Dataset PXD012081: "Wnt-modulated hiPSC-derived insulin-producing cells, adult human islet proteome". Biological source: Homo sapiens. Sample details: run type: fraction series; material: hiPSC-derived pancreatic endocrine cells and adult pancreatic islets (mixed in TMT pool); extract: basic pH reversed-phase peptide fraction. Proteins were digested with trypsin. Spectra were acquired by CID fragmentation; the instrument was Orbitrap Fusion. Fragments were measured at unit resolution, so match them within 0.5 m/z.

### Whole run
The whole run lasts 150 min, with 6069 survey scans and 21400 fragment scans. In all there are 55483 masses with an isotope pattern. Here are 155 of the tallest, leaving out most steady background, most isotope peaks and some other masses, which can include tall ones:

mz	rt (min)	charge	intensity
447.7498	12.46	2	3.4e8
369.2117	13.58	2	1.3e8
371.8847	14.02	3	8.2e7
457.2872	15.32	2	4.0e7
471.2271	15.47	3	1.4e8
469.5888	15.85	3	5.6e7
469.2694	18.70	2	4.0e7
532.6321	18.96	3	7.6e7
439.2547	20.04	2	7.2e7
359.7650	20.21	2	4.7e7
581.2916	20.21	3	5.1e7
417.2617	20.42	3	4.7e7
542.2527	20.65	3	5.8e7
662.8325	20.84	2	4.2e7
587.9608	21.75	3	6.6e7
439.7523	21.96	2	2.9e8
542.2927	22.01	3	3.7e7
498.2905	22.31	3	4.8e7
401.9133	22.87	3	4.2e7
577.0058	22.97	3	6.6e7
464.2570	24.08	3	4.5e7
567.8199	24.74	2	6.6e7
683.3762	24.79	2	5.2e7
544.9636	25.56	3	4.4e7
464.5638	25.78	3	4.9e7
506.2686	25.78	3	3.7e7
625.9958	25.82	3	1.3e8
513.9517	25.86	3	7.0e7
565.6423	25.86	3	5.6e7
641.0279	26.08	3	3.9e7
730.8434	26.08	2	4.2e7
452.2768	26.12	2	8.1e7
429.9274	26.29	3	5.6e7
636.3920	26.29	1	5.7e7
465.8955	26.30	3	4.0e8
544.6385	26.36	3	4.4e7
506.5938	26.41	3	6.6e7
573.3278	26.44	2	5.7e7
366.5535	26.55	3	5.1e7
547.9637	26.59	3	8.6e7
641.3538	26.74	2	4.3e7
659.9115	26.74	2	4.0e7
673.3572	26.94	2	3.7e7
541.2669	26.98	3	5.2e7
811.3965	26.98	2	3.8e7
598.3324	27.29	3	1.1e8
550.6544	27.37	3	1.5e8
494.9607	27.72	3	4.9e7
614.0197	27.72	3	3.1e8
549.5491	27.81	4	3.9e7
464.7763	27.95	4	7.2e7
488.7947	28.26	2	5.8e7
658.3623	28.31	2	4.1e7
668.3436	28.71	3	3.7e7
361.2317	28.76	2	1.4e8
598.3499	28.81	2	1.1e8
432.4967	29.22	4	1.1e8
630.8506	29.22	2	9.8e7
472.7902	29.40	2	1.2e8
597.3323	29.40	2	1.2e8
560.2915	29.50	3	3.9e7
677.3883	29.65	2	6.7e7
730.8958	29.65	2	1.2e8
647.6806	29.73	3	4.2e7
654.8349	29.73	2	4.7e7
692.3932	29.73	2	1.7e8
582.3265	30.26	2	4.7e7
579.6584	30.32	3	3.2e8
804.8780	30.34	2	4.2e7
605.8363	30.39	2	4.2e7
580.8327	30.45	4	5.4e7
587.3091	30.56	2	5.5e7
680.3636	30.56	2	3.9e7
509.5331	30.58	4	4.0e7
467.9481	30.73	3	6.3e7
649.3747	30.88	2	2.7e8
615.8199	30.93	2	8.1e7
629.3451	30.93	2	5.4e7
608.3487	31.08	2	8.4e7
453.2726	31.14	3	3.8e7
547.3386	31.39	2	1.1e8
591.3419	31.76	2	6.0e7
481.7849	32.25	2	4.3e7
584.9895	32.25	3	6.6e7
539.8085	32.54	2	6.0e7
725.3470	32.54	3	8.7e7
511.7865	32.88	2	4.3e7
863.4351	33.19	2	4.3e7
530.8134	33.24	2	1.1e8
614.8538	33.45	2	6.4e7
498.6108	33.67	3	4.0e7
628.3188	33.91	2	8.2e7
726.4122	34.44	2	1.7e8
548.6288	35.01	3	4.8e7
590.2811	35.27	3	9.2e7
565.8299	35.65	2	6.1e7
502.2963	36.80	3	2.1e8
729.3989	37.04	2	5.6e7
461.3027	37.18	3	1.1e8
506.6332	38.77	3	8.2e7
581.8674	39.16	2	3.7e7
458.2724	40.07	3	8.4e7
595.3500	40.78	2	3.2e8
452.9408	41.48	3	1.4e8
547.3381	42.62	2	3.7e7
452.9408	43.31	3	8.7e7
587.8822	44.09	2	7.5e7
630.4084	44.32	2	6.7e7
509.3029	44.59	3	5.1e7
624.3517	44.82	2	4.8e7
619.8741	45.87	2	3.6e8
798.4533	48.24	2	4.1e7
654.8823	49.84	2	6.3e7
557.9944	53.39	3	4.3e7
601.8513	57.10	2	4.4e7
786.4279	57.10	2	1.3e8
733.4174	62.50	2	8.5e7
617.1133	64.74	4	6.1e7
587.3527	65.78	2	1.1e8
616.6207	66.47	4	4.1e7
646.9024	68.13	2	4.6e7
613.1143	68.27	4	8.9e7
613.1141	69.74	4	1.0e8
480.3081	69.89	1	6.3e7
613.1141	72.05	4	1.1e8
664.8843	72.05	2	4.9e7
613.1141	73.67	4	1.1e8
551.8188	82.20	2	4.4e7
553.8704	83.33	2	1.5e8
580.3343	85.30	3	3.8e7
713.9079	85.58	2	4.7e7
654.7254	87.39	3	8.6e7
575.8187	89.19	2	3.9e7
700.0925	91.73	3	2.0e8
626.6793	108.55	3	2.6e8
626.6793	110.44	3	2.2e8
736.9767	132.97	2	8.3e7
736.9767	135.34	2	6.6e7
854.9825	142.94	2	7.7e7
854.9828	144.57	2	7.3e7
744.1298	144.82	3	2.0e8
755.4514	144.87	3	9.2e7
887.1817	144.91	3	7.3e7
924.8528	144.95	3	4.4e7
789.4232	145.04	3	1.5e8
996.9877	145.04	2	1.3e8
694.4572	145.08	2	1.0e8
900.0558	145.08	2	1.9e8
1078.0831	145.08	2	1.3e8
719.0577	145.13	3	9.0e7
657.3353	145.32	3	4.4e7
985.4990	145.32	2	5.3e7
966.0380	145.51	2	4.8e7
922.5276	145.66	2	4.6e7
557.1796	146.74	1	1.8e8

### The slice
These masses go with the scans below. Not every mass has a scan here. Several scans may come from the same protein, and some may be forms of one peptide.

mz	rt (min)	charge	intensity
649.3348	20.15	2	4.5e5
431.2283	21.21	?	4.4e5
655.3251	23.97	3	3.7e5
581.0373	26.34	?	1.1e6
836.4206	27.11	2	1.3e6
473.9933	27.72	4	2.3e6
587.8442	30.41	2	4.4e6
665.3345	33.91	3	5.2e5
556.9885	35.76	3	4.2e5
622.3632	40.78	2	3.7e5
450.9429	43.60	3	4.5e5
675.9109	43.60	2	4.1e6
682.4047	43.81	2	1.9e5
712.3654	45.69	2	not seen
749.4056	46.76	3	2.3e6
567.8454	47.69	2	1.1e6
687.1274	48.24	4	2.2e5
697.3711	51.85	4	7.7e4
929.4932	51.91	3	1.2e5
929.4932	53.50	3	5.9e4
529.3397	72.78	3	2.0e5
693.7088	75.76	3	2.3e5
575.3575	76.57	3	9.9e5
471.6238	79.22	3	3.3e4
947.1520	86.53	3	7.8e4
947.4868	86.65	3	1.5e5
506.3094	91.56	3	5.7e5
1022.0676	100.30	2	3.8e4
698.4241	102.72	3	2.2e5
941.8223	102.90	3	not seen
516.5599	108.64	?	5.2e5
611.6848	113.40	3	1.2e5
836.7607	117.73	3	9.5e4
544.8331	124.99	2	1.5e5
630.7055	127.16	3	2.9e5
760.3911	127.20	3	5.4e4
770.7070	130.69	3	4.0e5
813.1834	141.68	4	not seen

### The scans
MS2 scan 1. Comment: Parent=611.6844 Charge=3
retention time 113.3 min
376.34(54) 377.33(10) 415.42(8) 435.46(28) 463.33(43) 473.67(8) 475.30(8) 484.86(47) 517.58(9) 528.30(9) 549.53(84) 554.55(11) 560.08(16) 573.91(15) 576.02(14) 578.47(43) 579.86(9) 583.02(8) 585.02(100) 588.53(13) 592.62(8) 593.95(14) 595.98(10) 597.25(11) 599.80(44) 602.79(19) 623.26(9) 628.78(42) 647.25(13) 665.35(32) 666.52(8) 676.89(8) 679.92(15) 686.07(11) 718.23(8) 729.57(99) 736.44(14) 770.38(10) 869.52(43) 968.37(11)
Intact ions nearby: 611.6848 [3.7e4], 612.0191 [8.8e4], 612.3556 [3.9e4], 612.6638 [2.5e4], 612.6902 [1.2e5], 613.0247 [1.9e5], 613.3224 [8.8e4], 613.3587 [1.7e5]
Interpretation: [+229.1629]-LAQDLVVEASDSK[+229.1629] (confidence 0.99)
Identified fragments: [(376.34, "y1"), (463.33, "y2"), (578.47, "y3"), (665.35, "y4"), (736.44, "y5"), (770.38, "b5"), (869.52, "b6"), (435.46, "b6++"), (484.86, "b7++"), (549.53, "b8++"), (585.02, "b9++"), (628.78, "b10++"), (686.07, "b11++"), (729.57, "b12++"), (579.86, "y9-H2O++"), (576.02, "b9-H2O++"), (676.89, "b11-H2O++"), (377.33, "y1 isotope"), (666.52, "y4 isotope")]

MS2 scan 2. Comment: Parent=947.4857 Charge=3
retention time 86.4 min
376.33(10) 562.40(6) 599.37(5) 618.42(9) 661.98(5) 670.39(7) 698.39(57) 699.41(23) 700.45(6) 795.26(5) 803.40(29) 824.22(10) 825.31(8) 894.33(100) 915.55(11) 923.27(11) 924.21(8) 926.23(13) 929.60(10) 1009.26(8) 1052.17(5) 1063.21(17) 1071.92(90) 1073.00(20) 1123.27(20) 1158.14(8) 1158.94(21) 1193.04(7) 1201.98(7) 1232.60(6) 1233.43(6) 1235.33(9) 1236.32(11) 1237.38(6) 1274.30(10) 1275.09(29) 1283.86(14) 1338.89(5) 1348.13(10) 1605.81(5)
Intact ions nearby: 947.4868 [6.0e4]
Interpretation: [+229.1629]-NAPSVPPQNTPQEAQQ[+0.9840]VDM[+15.9949]WK[+229.1629] (confidence 0.35); else [+229.1629]-NAPSVPPQNTPQEAQQVDM[+15.9949]WK[+229.1629] at M+1 (confidence 0.20); else [+229.1629]-NAPSVPPQNTPQ[+0.9840]EAQQVDM[+15.9949]WK[+229.1629] (confidence 0.20); else [+229.1629]-NAPSVPPQNTPQEAQ[+0.9840]QVDM[+15.9949]WK[+229.1629] (confidence 0.10)
Identified fragments for the leading candidate: [(376.33, "y1"), (562.40, "y2"), (824.22, "y4"), (923.27, "y5"), (1052.17, "y6"), (1605.81, "y11"), (803.40, "y11++"), (1071.92, "y16++"), (599.37, "b4"), (698.39, "b5"), (1235.33, "b10"), (618.42, "b10++"), (1009.26, "b17++"), (670.39, "a5"), (1063.21, "y16-H2O++ or y16-NH3++"), (699.41, "b5 isotope"), (924.21, "y5 isotope")]

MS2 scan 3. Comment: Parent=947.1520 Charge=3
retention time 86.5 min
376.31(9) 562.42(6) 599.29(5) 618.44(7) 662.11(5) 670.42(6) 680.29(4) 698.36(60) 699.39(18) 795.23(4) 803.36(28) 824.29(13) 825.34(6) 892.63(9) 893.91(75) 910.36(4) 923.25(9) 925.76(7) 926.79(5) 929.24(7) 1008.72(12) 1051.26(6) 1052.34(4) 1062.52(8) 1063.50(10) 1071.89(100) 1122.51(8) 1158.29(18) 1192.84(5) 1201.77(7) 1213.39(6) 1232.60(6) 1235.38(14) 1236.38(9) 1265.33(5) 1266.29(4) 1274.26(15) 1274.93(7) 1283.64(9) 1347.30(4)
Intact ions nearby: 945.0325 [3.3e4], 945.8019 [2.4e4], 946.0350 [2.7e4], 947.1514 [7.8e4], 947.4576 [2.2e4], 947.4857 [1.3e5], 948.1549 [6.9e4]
Interpretation: [+229.1629]-NAPSVPPQNTPQEAQQVDM[+15.9949]WK[+229.1629] (confidence 0.99)
Identified fragments: [(376.31, "y1"), (562.42, "y2"), (824.29, "y4"), (923.25, "y5"), (803.36, "y11++"), (910.36, "y13++"), (1071.89, "y16++"), (1213.39, "y19++"), (599.29, "b4"), (698.36, "b5"), (892.63, "b7"), (1235.38, "b10"), (618.44, "b10++"), (1008.72, "b17++"), (1062.52, "y16-H2O++"), (680.29, "b5-H2O"), (670.42, "a5"), (699.39, "b5 isotope"), (825.34, "y4 isotope"), (1236.38, "b10 isotope")]

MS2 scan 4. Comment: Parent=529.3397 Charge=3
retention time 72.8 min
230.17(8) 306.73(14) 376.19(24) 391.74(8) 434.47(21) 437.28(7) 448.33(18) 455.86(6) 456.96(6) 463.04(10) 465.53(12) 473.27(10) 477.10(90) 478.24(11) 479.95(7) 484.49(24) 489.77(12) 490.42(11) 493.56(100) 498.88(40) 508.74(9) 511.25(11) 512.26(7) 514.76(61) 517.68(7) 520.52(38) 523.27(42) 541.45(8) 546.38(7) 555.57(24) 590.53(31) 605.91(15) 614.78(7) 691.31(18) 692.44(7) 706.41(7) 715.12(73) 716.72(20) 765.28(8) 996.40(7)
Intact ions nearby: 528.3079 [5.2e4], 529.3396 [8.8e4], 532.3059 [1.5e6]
Interpretation: [+229.1629]-RPELGLTLTK[+229.1629] (confidence 0.99)
Identified fragments: [(376.19, "y1"), (477.10, "y2"), (590.53, "y3"), (691.31, "y4"), (306.73, "b3++"), (391.74, "b5++"), (448.33, "b6++"), (996.40, "b7"), (498.88, "b7++"), (555.57, "b8++"), (605.91, "b9++"), (765.28, "b5-NH3"), (489.77, "b7-H2O++"), (546.38, "b8-H2O++"), (523.27, "precursor-H2O+++"), (478.24, "y2 isotope"), (692.44, "y4 isotope")]

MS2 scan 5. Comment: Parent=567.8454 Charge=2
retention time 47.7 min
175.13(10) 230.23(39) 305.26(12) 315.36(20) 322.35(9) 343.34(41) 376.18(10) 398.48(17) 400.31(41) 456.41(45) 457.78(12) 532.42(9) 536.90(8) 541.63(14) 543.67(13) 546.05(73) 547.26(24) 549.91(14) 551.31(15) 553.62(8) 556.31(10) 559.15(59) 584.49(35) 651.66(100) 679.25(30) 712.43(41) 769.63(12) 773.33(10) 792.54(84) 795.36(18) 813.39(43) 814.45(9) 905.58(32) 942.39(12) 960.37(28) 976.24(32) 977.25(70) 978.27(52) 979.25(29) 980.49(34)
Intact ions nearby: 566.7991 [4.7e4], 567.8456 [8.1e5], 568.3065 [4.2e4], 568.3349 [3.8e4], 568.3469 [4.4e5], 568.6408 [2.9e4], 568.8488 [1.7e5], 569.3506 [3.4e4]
Interpretation: [+229.1629]-LIQQTFR (confidence 0.99)
Identified fragments: [(175.13, "y1"), (322.35, "y2"), (551.31, "y4"), (679.25, "y5"), (792.54, "y6"), (343.34, "b1"), (456.41, "b2"), (584.49, "b3"), (712.43, "b4"), (813.39, "b5"), (960.37, "b6"), (305.26, "y2-NH3"), (795.36, "b5-H2O"), (315.36, "a1"), (556.31, "a3"), (559.15, "precursor-H2O++"), (814.45, "b5 isotope")]

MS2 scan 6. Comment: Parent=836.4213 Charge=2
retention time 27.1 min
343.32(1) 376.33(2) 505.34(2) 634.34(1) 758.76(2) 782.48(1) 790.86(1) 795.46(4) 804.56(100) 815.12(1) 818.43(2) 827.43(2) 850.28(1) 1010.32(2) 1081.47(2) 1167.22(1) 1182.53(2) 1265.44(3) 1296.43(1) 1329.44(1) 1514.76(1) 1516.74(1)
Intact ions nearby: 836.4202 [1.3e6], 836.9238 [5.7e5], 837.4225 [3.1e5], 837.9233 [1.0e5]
Interpretation: [+229.1629]-IM[+15.9949]TAC[+57.0215]SEEEK[+229.1629] (confidence 0.99)
Identified fragments: [(376.33, "y1"), (505.34, "y2"), (804.56, "b5-H2O"), (827.43, "precursor-H2O++")]

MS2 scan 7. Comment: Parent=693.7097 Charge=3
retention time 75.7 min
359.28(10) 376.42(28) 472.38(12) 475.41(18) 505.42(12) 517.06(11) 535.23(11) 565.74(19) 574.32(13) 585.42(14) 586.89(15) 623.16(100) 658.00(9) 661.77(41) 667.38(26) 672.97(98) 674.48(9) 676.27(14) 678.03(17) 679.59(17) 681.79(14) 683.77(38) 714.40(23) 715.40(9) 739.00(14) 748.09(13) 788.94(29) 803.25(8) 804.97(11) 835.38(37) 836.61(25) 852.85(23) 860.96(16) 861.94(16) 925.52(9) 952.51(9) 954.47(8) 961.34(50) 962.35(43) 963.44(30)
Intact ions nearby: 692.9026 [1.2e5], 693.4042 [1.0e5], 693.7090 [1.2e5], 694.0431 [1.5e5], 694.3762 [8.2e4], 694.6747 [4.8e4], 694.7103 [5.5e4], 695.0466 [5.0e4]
Interpretation: [+229.1629]-ELIEGSRDDSSWVK[+229.1629] (confidence 0.99)
Identified fragments: [(376.42, "y1"), (475.41, "y2"), (661.77, "y3"), (835.38, "y5"), (683.77, "y10++"), (748.09, "y11++"), (860.96, "y13++"), (359.28, "b1"), (472.38, "b2"), (585.42, "b3"), (714.40, "b4"), (565.74, "b8++"), (623.16, "b9++"), (803.25, "b12++"), (715.40, "b4 isotope")]

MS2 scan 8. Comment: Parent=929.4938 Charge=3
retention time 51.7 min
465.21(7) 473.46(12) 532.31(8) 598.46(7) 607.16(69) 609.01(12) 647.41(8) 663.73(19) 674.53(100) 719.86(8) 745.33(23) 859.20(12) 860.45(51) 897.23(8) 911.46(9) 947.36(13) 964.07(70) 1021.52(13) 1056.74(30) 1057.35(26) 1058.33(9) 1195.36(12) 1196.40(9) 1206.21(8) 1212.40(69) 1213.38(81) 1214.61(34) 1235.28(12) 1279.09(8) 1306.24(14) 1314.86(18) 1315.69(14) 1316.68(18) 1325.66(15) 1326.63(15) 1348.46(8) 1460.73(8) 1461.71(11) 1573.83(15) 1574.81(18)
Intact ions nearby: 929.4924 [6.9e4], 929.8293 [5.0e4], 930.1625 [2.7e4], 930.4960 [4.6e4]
Interpretation: [+229.1629]-NTNDAN[+0.9840]SC[+57.0215]QIIIPQNQVNRK[+229.1629] (confidence 0.90)
Identified fragments: [(532.31, "y2"), (1212.40, "y8"), (607.16, "y8++"), (1325.66, "y9"), (663.73, "y9++"), (719.86, "y10++"), (964.07, "y14++"), (1057.35, "y16++"), (860.45, "b6"), (947.36, "b7"), (1235.28, "b9"), (1348.46, "b10"), (1461.71, "b11"), (1574.81, "b12"), (1206.21, "b19++"), (674.53, "b10++ or b4"), (745.33, "b5 or y4"), (1021.52, "y15++ or b16++"), (1326.63, "y9 isotope")]

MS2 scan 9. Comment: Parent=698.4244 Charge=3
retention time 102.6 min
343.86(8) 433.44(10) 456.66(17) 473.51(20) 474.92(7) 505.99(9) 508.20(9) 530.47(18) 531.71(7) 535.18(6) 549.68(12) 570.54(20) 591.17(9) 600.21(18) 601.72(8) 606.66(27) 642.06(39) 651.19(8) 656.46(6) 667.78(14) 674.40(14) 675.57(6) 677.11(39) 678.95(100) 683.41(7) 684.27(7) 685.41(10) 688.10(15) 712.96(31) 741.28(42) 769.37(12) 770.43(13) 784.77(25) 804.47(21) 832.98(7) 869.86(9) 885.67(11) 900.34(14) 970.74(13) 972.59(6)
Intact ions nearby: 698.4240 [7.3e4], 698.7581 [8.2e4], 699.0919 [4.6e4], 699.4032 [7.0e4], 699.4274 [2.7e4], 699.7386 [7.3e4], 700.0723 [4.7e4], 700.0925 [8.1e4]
Interpretation: [+42.0106]-ETAPK[+229.1629]PGK[+229.1629]DVPPK[+229.1629] (confidence 0.30)
Identified fragments: [(473.51, "y2"), (570.54, "y3"), (784.77, "y5"), (600.21, "y7++"), (712.96, "b9++"), (591.17, "y7-H2O++")]

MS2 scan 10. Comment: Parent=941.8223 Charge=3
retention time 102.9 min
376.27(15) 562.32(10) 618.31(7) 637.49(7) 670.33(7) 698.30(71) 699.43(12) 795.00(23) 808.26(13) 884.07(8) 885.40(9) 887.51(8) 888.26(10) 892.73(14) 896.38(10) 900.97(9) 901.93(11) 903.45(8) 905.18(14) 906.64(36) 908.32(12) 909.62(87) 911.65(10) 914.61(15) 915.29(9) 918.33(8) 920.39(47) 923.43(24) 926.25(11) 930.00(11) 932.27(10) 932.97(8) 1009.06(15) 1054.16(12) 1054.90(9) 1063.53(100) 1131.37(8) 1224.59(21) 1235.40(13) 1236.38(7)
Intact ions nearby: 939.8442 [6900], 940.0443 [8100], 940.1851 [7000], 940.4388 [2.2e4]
Against scan 3, this peptide measures about 15.99 Da lighter. Shared peaks include that scan's b5, b10, y1 and y2. Shifted by that mass, divided by the ion's charge: scan 3's y4 to 808.26, y11++ to 795.00, y16++ to 1063.53.
Interpretation: [+229.1629]-NAPSVPPQNTPQEAQQVDMWK[+229.1629] (confidence 0.90)
Identified fragments: [(376.27, "y1"), (562.32, "y2"), (808.26, "y4"), (795.00, "y11++"), (1063.53, "y16++"), (698.30, "b5"), (1235.40, "b10"), (1131.37, "b19++"), (1224.59, "b20++"), (670.33, "a5"), (699.43, "b5 isotope"), (1236.38, "b10 isotope")]

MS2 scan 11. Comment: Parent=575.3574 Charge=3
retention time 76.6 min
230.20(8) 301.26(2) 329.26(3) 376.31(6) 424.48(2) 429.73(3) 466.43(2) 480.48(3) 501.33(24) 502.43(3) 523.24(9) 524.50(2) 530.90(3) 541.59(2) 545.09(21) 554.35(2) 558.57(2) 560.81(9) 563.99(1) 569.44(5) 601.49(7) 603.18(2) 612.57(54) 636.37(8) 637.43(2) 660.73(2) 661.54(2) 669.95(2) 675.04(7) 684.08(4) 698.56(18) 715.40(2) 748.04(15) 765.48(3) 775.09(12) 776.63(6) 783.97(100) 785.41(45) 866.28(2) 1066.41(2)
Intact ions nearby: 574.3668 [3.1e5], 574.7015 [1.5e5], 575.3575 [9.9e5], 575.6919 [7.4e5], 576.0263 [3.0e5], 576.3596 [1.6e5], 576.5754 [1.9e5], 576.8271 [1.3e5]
Interpretation: [+229.1629]-VGDK[+229.1629]TELFK[+229.1629] (confidence 0.99)
Identified fragments: [(376.31, "y1"), (523.24, "y2"), (636.37, "y3"), (765.48, "y4"), (612.57, "y6++"), (669.95, "y7++"), (698.56, "y8++"), (329.26, "b1"), (501.33, "b3"), (429.73, "b4++"), (480.48, "b5++"), (545.09, "b6++"), (601.49, "b7++"), (675.04, "b8++"), (569.44, "precursor-H2O+++"), (502.43, "b3 isotope"), (637.43, "y3 isotope")]

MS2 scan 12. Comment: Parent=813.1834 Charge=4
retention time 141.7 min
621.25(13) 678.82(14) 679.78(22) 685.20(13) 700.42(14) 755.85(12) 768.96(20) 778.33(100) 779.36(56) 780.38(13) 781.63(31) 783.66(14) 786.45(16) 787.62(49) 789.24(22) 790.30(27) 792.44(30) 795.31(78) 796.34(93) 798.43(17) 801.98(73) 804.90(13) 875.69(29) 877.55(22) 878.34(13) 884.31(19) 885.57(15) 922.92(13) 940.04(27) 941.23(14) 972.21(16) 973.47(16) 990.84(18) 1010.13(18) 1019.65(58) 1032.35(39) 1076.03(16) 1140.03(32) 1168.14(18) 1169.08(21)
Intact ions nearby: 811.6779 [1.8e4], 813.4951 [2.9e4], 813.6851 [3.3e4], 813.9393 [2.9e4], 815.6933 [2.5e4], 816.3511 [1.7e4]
Interpretation: [+229.1629]-LILSLDK[+229.1629]DTYEETGLQGHPSQFSGR (confidence 0.90)
Identified fragments: [(778.33, "y7"), (875.69, "b11++"), (940.04, "b12++"), (990.84, "b13++"), (1076.03, "b15++"), (1140.03, "b16++"), (1168.14, "b17++"), (1010.13, "b14-H2O++"), (779.36, "y7 isotope")]

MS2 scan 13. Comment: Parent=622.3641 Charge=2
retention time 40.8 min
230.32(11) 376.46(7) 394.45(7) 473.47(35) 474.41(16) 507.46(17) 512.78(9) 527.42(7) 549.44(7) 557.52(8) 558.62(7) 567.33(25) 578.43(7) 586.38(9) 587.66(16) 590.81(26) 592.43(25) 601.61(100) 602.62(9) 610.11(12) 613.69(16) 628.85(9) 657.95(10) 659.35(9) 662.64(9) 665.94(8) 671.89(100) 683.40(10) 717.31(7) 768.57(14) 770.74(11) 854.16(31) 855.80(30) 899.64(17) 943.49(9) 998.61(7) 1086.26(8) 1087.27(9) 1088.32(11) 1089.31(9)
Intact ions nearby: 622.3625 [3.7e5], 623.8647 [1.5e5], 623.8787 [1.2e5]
Interpretation: [+229.1629]-ALLNEEVAR (confidence 0.90)
Identified fragments: [(717.31, "y6"), (943.49, "y8"), (527.42, "b3"), (770.74, "b5"), (899.64, "b6"), (998.61, "b7"), (586.38, "y5-NH3"), (613.69, "precursor-H2O++")]

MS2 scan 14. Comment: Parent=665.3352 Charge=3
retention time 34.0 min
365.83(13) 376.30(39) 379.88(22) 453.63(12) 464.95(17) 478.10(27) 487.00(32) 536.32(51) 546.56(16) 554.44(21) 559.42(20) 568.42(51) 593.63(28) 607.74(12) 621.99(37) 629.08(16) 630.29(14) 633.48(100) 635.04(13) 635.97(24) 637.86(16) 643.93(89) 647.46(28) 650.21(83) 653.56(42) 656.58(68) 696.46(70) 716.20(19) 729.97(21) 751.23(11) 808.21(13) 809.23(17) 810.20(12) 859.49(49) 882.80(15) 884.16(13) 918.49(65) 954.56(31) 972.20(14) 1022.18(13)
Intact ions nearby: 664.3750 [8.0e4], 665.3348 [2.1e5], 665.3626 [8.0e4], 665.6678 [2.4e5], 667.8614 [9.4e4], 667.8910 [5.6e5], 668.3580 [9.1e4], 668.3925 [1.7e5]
Interpretation: [+229.1629]-RENELTYYC[+57.0215]C[+57.0215]K[+229.1629] (confidence 0.99)
Identified fragments: [(376.30, "y1"), (536.32, "y2"), (696.46, "y3"), (859.49, "y4"), (379.88, "b4++"), (487.00, "b6++"), (568.42, "b7++"), (650.21, "b8++"), (729.97, "b9++"), (559.42, "b7-H2O++")]

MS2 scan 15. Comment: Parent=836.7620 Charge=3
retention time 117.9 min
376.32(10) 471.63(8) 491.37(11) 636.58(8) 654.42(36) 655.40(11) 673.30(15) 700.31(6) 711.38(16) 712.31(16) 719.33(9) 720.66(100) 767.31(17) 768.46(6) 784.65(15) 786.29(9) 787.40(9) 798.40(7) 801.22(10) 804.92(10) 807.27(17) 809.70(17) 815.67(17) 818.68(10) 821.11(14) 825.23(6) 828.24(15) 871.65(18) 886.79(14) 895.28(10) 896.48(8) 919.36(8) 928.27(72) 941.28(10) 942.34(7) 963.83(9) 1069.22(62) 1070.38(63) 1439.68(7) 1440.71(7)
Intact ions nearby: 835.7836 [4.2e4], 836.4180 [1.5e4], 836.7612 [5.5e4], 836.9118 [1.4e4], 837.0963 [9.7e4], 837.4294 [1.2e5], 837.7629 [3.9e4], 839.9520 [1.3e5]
Interpretation: [+229.1629]-C[+57.0215]FYQLQPAM[+15.9949]TQQIYDK[+229.1629] (confidence 0.99)
Identified fragments: [(376.32, "y1"), (491.37, "y2"), (654.42, "y3"), (767.31, "y4"), (895.28, "y5"), (636.58, "y8++"), (1439.68, "y10"), (720.66, "y10++"), (784.65, "y11++"), (700.31, "b3"), (828.24, "b4"), (941.28, "b5"), (1069.22, "b6"), (807.27, "b11++"), (871.65, "b12++"), (928.27, "b13++"), (711.38, "y10-H2O++"), (798.40, "b11-H2O++"), (655.40, "y3 isotope"), (768.46, "y4 isotope"), (942.34, "b5 isotope"), (1440.71, "y10 isotope")]

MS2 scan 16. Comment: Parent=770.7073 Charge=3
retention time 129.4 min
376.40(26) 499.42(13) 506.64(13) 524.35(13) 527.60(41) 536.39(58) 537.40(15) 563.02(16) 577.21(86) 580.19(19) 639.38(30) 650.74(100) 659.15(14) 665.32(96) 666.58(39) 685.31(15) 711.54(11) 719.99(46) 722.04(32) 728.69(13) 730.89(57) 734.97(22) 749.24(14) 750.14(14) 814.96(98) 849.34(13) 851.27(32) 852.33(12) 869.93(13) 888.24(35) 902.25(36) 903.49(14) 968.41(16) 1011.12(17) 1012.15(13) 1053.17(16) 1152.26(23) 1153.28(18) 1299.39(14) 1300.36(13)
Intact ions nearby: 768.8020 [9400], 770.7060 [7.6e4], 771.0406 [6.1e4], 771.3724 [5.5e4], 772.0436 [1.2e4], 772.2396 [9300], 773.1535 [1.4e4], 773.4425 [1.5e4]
Interpretation: [+229.1629]-FM[+15.9949]PVEGM[+15.9949]VFC[+57.0215]SVEC[+57.0215]K[+229.1629] (confidence 0.99)
Identified fragments: [(536.39, "y2"), (665.32, "y3"), (851.27, "y5"), (1011.12, "y6"), (580.19, "y7++"), (719.99, "b4"), (849.34, "b5"), (1053.17, "b7"), (527.60, "b7++"), (1152.26, "b8"), (577.21, "b8++"), (1299.39, "b9"), (650.74, "b9++"), (888.24, "b13++ or b6-H2O"), (537.40, "y2 isotope"), (852.33, "y5 isotope"), (1012.15, "y6 isotope"), (1153.28, "b8 isotope"), (1300.36, "b9 isotope")]

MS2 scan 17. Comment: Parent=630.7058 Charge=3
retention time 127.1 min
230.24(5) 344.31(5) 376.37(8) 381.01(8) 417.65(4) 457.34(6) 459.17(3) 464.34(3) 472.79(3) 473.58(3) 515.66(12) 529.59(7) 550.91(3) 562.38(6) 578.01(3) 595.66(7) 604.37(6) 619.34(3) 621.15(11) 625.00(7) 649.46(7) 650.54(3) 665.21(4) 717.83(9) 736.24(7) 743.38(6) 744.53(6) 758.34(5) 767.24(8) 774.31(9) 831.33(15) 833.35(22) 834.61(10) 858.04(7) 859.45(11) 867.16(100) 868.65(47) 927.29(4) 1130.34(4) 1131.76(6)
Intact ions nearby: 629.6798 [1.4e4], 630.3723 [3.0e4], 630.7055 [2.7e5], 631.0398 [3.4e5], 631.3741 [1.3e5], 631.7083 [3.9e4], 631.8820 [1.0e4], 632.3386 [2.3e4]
Interpretation: [+229.1629]-NLFRPSLPSSWK[+229.1629] (confidence 0.99)
Identified fragments: [(376.37, "y1"), (562.38, "y2"), (649.46, "y3"), (736.24, "y4"), (833.35, "y5"), (717.83, "y10++"), (774.31, "y11++"), (344.31, "b1"), (457.34, "b2"), (604.37, "b3"), (381.01, "b4++"), (529.59, "b7++"), (578.01, "b8++"), (621.15, "b9++"), (665.21, "b10++"), (743.38, "b4-NH3"), (625.00, "precursor-H2O+++"), (650.54, "y3 isotope")]

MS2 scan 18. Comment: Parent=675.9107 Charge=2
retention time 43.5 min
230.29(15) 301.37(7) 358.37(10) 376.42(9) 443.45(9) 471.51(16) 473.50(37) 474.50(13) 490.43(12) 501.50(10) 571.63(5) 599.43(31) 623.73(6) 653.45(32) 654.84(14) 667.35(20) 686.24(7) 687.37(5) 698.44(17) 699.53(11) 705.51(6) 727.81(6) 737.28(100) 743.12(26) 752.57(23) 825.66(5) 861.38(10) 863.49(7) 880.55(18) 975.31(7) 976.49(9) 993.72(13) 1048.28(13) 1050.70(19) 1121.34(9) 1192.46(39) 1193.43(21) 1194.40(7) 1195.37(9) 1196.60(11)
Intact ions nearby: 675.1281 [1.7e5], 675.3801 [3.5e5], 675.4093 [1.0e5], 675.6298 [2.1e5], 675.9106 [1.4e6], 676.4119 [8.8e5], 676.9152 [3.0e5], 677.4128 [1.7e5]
Interpretation: [+229.1629]-AGLQVYNK[+229.1629] (confidence 0.99)
Identified fragments: [(376.42, "y1"), (490.43, "y2"), (653.45, "y3"), (752.57, "y4"), (880.55, "y5"), (993.72, "y6"), (1050.70, "y7"), (301.37, "b1"), (471.51, "b3"), (599.43, "b4"), (698.44, "b5"), (863.49, "y5-NH3"), (443.45, "a3"), (358.37, "b2 or y1-H2O")]

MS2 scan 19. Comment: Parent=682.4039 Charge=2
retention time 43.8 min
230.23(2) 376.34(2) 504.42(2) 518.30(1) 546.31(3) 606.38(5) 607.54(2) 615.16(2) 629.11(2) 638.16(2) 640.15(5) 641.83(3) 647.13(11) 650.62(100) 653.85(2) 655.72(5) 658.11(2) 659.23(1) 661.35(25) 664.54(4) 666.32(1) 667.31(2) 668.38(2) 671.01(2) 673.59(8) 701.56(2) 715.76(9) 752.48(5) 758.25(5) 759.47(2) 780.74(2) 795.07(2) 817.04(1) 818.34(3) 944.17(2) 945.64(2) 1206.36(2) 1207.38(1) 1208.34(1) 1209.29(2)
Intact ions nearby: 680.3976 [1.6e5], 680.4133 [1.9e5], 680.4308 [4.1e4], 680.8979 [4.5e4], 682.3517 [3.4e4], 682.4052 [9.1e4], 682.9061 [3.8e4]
Interpretation: [+229.1629]-LQLM[+15.9949]EQK[+229.1629] (confidence 0.90)
Identified fragments: [(673.59, "precursor-H2O++")]

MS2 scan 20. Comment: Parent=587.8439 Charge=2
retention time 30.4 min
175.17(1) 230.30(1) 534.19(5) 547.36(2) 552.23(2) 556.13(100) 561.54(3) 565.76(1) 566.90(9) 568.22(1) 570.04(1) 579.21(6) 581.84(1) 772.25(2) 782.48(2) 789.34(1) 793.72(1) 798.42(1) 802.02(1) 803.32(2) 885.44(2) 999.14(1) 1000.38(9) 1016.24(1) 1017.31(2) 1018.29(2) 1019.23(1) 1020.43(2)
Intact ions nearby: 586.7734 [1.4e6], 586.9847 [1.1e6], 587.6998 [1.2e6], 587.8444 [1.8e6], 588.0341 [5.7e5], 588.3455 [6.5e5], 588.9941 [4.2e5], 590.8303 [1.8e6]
Interpretation: [+229.1629]-M[+15.9949]IVVTPNR (confidence 0.90)
Identified fragments: [(1000.38, "b7"), (772.25, "b5-NH3")]

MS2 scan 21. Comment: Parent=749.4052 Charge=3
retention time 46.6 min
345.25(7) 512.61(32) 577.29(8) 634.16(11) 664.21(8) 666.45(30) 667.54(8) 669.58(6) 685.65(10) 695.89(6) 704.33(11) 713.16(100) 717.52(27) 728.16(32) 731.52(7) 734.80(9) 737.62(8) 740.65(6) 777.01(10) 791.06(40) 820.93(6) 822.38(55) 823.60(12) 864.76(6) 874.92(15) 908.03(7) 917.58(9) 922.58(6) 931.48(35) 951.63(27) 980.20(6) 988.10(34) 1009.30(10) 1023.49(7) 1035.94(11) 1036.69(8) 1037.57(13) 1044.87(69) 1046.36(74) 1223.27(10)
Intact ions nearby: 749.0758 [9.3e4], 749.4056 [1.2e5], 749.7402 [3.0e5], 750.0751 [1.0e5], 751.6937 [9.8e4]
Interpretation: [+229.1629]-DSSSTDSANEK[+229.1629]PALIPR (confidence 0.99)
Identified fragments: [(666.45, "y6"), (1023.49, "y7"), (512.61, "y7++"), (634.16, "y9++"), (669.58, "y10++"), (713.16, "y11++"), (820.93, "y13++"), (864.76, "y14++"), (908.03, "y15++"), (951.63, "y16++"), (345.25, "b1"), (822.38, "b6"), (791.06, "b11++"), (874.92, "b13++"), (931.48, "b14++"), (988.10, "b15++"), (1036.69, "b16++"), (922.58, "b14-H2O++"), (667.54, "y6 isotope")]

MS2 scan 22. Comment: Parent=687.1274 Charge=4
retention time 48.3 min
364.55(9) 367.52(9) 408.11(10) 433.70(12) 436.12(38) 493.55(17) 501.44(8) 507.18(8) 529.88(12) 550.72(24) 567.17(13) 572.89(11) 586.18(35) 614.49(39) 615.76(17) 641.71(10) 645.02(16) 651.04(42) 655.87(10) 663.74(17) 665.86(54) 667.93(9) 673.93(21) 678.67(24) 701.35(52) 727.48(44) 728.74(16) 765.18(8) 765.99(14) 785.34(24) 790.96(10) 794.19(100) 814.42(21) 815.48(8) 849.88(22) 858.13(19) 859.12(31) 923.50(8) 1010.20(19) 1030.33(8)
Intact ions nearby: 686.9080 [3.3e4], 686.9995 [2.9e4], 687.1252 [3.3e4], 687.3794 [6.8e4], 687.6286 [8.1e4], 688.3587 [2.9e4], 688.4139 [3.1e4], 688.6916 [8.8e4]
Interpretation: [+229.1629]-GTILISSEEGETEANN[+0.9840]HK[+229.1629]K[+229.1629] (confidence 0.65); else [+229.1629]-GTILISSEEGETEAN[+0.9840]NHK[+229.1629]K[+229.1629] (confidence 0.30)
The peaks do not settle the modification site.
Identified fragments for the leading candidate: [(367.52, "y2++"), (436.12, "y3++"), (493.55, "y4++"), (586.18, "y6++"), (765.18, "y9++"), (794.19, "y10++"), (529.88, "y10+++"), (572.89, "y11+++"), (615.76, "y12+++"), (1010.20, "y14++"), (501.44, "b3"), (614.49, "b4"), (727.48, "b5"), (814.42, "b6"), (790.96, "b18+++"), (815.48, "b6 isotope")]

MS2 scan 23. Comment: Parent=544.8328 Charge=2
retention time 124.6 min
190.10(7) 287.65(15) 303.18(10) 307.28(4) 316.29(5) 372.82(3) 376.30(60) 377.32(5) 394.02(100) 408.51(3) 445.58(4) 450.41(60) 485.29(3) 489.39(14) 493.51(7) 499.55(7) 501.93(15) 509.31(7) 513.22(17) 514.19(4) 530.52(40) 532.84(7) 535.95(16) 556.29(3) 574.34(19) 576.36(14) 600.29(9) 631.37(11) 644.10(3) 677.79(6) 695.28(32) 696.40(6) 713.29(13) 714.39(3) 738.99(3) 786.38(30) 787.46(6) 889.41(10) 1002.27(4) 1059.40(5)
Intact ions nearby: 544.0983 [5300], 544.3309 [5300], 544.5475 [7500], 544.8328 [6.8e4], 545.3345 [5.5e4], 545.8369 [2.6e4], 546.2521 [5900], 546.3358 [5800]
Interpretation: [+42.0106]-M[+15.9949]LPLSIK[+229.1629] (confidence 0.99)
Identified fragments: [(376.30, "y1"), (489.39, "y2"), (576.36, "y3"), (786.38, "y5"), (394.02, "y5++"), (450.41, "y6++"), (190.10, "b1"), (303.18, "b2"), (513.22, "b4"), (600.29, "b5"), (713.29, "b6"), (695.28, "b6-H2O"), (485.29, "a4"), (535.95, "precursor-H2O++"), (377.32, "y1 isotope"), (514.19, "b4 isotope"), (714.39, "b6 isotope"), (787.46, "y5 isotope")]

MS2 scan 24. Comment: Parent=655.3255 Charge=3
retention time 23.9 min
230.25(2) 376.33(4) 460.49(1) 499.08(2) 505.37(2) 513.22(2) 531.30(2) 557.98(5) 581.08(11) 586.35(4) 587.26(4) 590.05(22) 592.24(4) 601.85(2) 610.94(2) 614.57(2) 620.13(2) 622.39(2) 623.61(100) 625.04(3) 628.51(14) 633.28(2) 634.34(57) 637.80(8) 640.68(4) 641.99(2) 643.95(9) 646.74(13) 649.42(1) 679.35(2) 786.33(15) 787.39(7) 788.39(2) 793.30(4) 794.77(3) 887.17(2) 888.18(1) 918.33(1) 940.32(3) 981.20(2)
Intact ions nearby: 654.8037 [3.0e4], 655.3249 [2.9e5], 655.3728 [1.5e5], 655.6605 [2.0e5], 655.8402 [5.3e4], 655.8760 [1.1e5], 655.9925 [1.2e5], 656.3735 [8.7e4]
Interpretation: [+229.1629]-C[+57.0215]PLADTHM[+15.9949]NSSEK[+229.1629] (confidence 0.99)
Identified fragments: [(376.33, "y1"), (592.24, "y3"), (793.30, "y5"), (940.32, "y6"), (590.05, "y8++"), (786.33, "b5"), (513.22, "b7++"), (586.35, "b8++"), (794.77, "b12++"), (634.34, "b9-H2O++"), (581.08, "y8-H2O++ or y8-NH3++"), (787.39, "b5 isotope")]

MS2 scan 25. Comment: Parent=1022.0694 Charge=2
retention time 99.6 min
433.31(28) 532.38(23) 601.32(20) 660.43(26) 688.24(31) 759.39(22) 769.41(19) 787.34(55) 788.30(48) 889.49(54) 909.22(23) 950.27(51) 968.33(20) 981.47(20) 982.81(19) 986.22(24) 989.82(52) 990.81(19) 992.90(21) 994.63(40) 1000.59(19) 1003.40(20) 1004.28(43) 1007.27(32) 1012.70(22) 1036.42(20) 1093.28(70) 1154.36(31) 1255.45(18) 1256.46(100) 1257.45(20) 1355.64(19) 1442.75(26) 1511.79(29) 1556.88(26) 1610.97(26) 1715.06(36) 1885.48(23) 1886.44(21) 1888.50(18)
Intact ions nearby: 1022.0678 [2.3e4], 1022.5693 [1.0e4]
Interpretation: [+229.1629]-VSANSVYGFTGAQVGK[+229.1629] (confidence 0.99)
Identified fragments: [(433.31, "y2"), (532.38, "y3"), (660.43, "y4"), (889.49, "y7"), (1036.42, "y8"), (1093.28, "y9"), (1256.46, "y10"), (1355.64, "y11"), (1442.75, "y12"), (1556.88, "y13"), (1715.06, "y15"), (601.32, "b4"), (688.24, "b5"), (787.34, "b6"), (950.27, "b7"), (1007.27, "b8"), (1154.36, "b9"), (1255.45, "b10"), (1511.79, "b13"), (1610.97, "b14"), (769.41, "b6-H2O"), (759.39, "a6"), (1257.45, "y10 isotope")]

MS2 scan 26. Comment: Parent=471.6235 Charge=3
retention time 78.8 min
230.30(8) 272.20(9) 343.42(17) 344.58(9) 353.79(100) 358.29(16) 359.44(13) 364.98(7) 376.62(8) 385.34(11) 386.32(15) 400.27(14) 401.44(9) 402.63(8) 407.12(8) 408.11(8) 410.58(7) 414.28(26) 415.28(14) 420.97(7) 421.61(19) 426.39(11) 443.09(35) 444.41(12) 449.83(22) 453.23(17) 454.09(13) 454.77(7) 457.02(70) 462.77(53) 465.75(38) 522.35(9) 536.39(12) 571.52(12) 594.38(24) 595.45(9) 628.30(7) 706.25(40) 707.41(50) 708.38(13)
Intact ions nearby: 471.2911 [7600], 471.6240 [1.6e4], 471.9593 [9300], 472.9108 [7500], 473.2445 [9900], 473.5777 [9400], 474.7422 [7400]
Interpretation: [+229.1629]-LPPGLPSHLPR (confidence 0.98)
Identified fragments: [(272.20, "y2"), (385.34, "y3"), (522.35, "y4"), (706.25, "y6"), (353.79, "y6++"), (410.58, "y7++"), (343.42, "b1"), (594.38, "b4"), (707.41, "b5"), (571.52, "b9++"), (465.75, "precursor-H2O+++"), (595.45, "b4 isotope"), (708.38, "b5 isotope")]

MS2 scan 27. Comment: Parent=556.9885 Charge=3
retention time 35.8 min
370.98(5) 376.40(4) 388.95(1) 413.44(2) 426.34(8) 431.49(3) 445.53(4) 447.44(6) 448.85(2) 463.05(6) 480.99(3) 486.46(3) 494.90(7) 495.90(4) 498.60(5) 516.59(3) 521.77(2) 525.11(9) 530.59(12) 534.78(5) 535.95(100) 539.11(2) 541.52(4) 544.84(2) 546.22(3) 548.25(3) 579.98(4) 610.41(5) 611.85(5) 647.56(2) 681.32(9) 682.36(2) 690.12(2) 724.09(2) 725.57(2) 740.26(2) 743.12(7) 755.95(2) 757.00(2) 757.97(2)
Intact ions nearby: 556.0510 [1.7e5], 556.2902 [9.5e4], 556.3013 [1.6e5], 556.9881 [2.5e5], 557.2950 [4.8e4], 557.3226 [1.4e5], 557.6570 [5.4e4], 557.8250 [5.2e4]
Interpretation: [+229.1629]-RM[+15.9949]ENLVAYAK[+229.1629] (confidence 0.99)
Identified fragments: [(376.40, "y1"), (610.41, "y3"), (681.32, "y4"), (530.59, "b7++"), (682.36, "y4 isotope")]

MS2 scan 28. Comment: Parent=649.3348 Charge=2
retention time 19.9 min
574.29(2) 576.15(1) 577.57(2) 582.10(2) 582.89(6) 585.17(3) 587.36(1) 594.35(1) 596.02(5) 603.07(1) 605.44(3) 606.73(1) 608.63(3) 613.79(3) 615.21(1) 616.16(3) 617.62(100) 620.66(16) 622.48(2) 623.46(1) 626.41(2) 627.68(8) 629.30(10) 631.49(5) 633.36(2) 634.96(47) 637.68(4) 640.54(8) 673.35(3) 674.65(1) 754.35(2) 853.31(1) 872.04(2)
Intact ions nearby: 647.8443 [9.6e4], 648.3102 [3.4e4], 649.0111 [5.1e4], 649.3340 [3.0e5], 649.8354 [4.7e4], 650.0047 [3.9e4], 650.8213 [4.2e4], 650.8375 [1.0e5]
Interpretation: [+229.1629]-SSLGM[+15.9949]VESSR (confidence 0.60)
Identified fragments: none made

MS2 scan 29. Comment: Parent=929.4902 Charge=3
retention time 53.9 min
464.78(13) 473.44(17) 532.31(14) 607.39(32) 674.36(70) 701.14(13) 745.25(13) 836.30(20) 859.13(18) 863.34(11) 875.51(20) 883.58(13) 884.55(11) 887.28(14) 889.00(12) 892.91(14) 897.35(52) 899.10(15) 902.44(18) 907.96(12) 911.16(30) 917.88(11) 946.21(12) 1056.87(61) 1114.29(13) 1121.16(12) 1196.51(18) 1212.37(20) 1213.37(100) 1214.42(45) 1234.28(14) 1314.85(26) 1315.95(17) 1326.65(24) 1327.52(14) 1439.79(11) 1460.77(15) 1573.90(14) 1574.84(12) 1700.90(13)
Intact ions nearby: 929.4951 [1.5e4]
The same precursor as scan 8, but 2 min later. A modification may sit on another residue here, which would move the fragments between the two sites. The peaks in common include scan 8's y2, y8++ and y16++.
Interpretation: [+229.1629]-NTNDANSC[+57.0215]QIIIPQNQVN[+0.9840]RK[+229.1629] (confidence 0.90)
Identified fragments: [(532.31, "y2"), (1213.37, "y8"), (607.39, "y8++"), (1326.65, "y9"), (1439.79, "y10"), (1056.87, "y16++"), (745.25, "b5"), (859.13, "b6"), (946.21, "b7"), (1234.28, "b9"), (1460.77, "b11"), (1573.90, "b12"), (836.30, "b13++"), (1196.51, "y8-NH3"), (674.36, "b10++ or b4"), (1214.42, "y8 isotope"), (1327.52, "y9 isotope"), (1574.84, "b12 isotope")]

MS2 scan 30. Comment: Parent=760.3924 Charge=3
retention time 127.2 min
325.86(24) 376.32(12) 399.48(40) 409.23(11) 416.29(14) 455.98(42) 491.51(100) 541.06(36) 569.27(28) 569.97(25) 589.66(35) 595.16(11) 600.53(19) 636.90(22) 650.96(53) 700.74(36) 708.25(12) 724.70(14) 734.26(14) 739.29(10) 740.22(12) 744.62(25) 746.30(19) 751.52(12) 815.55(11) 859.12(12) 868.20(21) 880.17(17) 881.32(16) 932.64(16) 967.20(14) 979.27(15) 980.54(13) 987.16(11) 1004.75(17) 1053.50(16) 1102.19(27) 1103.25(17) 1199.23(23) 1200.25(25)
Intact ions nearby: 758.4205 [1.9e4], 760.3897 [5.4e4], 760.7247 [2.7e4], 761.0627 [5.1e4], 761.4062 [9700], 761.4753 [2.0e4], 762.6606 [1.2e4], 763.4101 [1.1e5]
Interpretation: [+229.1629]-LQC[+57.0215]DLQDPIVC[+57.0215]LADHPR (confidence 0.90)
Identified fragments: [(409.23, "y3"), (595.16, "y5"), (708.25, "y6"), (868.20, "y7"), (967.20, "y8"), (541.06, "y9++"), (589.66, "y10++"), (746.30, "b4"), (859.12, "b5"), (987.16, "b6"), (1102.19, "b7"), (1199.23, "b8"), (600.53, "b8++"), (1004.75, "b15++"), (1103.25, "b7 isotope")]

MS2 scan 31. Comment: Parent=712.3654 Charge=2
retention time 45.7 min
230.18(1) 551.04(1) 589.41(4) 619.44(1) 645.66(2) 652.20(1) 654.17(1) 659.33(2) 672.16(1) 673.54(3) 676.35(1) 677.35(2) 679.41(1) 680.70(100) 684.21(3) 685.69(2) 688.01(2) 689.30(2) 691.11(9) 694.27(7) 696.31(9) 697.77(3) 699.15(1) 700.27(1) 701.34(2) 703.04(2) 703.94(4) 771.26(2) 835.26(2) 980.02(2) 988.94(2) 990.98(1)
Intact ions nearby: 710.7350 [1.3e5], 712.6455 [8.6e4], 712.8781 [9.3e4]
Interpretation: [+229.1629]-MIDM[+15.9949]LAANSGR (confidence 0.60)
Identified fragments: [(589.41, "b3")]

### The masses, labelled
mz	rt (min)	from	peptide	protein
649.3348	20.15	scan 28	[+229.1629]-SSLGM[+15.9949]VESSR (uncertain)	MIOS, if the peptide is right
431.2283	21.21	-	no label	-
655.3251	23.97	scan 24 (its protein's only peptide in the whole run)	[+229.1629]-C[+57.0215]PLADTHM[+15.9949]NSSEK[+229.1629]	LRRC42 (rests on one peptide)
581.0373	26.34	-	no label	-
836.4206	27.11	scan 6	[+229.1629]-IM[+15.9949]TAC[+57.0215]SEEEK[+229.1629]	DST
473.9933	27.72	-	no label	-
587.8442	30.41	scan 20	[+229.1629]-M[+15.9949]IVVTPNR	MIOS
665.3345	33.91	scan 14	[+229.1629]-RENELTYYC[+57.0215]C[+57.0215]K[+229.1629]	CD59
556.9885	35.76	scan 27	[+229.1629]-RM[+15.9949]ENLVAYAK[+229.1629]	CREBBP
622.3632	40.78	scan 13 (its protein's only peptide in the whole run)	[+229.1629]-ALLNEEVAR	LRAT (rests on one peptide)
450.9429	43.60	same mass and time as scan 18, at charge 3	[+229.1629]-AGLQVYNK[+229.1629]	CD59
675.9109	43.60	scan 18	[+229.1629]-AGLQVYNK[+229.1629]	CD59
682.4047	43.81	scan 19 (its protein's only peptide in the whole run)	[+229.1629]-LQLM[+15.9949]EQK[+229.1629]	PIK3C2B (rests on one peptide)
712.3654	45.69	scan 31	[+229.1629]-MIDM[+15.9949]LAANSGR (uncertain)	DDX46, if the peptide is right
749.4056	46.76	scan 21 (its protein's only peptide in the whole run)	[+229.1629]-DSSSTDSANEK[+229.1629]PALIPR	SPATS2L (rests on one peptide)
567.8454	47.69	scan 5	[+229.1629]-LIQQTFR	PTK2
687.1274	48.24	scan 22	[+229.1629]-GTILISSEEGETEANN[+0.9840]HK[+229.1629]K[+229.1629] (site uncertain)	UBA2
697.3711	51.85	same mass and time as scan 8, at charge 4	[+229.1629]-NTNDAN[+0.9840]SC[+57.0215]QIIIPQNQVNRK[+229.1629]	GDI2 (or a close relative)
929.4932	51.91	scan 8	[+229.1629]-NTNDAN[+0.9840]SC[+57.0215]QIIIPQNQVNRK[+229.1629]	GDI2 (or a close relative)
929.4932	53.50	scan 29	[+229.1629]-NTNDANSC[+57.0215]QIIIPQNQVN[+0.9840]RK[+229.1629]	GDI2 (or a close relative)
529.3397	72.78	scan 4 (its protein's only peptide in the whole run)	[+229.1629]-RPELGLTLTK[+229.1629]	GYG2 (rests on one peptide)
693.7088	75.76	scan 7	[+229.1629]-ELIEGSRDDSSWVK[+229.1629]	DST
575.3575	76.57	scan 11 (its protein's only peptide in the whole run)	[+229.1629]-VGDK[+229.1629]TELFK[+229.1629]	MSH3 (rests on one peptide)
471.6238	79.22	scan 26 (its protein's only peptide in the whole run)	[+229.1629]-LPPGLPSHLPR	MYO9B (rests on one peptide)
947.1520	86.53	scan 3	[+229.1629]-NAPSVPPQNTPQEAQQVDM[+15.9949]WK[+229.1629]	CSTF3
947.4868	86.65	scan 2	[+229.1629]-NAPSVPPQNTPQEAQQ[+0.9840]VDM[+15.9949]WK[+229.1629] (modification uncertain)	CSTF3
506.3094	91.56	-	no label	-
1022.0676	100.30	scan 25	[+229.1629]-VSANSVYGFTGAQVGK[+229.1629]	POLD1
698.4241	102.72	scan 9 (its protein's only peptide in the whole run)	[+42.0106]-ETAPK[+229.1629]PGK[+229.1629]DVPPK[+229.1629] (only a guess)	WDR46, if the peptide is right (rests on one peptide)
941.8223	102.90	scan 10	[+229.1629]-NAPSVPPQNTPQEAQQVDMWK[+229.1629]	CSTF3
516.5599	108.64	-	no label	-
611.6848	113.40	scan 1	[+229.1629]-LAQDLVVEASDSK[+229.1629]	DST
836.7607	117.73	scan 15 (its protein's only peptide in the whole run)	[+229.1629]-C[+57.0215]FYQLQPAM[+15.9949]TQQIYDK[+229.1629]	PMF1 (rests on one peptide)
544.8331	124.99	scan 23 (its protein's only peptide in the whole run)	[+42.0106]-M[+15.9949]LPLSIK[+229.1629]	SLC30A7 (rests on one peptide)
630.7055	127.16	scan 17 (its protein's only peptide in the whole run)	[+229.1629]-NLFRPSLPSSWK[+229.1629]	H6PD (rests on one peptide)
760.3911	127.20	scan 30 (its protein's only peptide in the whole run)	[+229.1629]-LQC[+57.0215]DLQDPIVC[+57.0215]LADHPR	ADGRG2 (rests on one peptide)
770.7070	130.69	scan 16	[+229.1629]-FM[+15.9949]PVEGM[+15.9949]VFC[+57.0215]SVEC[+57.0215]K[+229.1629]	TES
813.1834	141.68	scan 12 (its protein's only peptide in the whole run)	[+229.1629]-LILSLDK[+229.1629]DTYEETGLQGHPSQFSGR	RPP40 (rests on one peptide)

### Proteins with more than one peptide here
- Scans 1, 6 and 7: 3 peptides of Dystonin (DST, Q03001). These scans cover residues 5124-5136, 5895-5904 and 6880-6893 of its 7570 residues.
- Scans 14 and 18: 2 peptides of CD59 glycoprotein (CD59, P13987). These scans cover residues 56-63 and 80-90 of its 128 residues.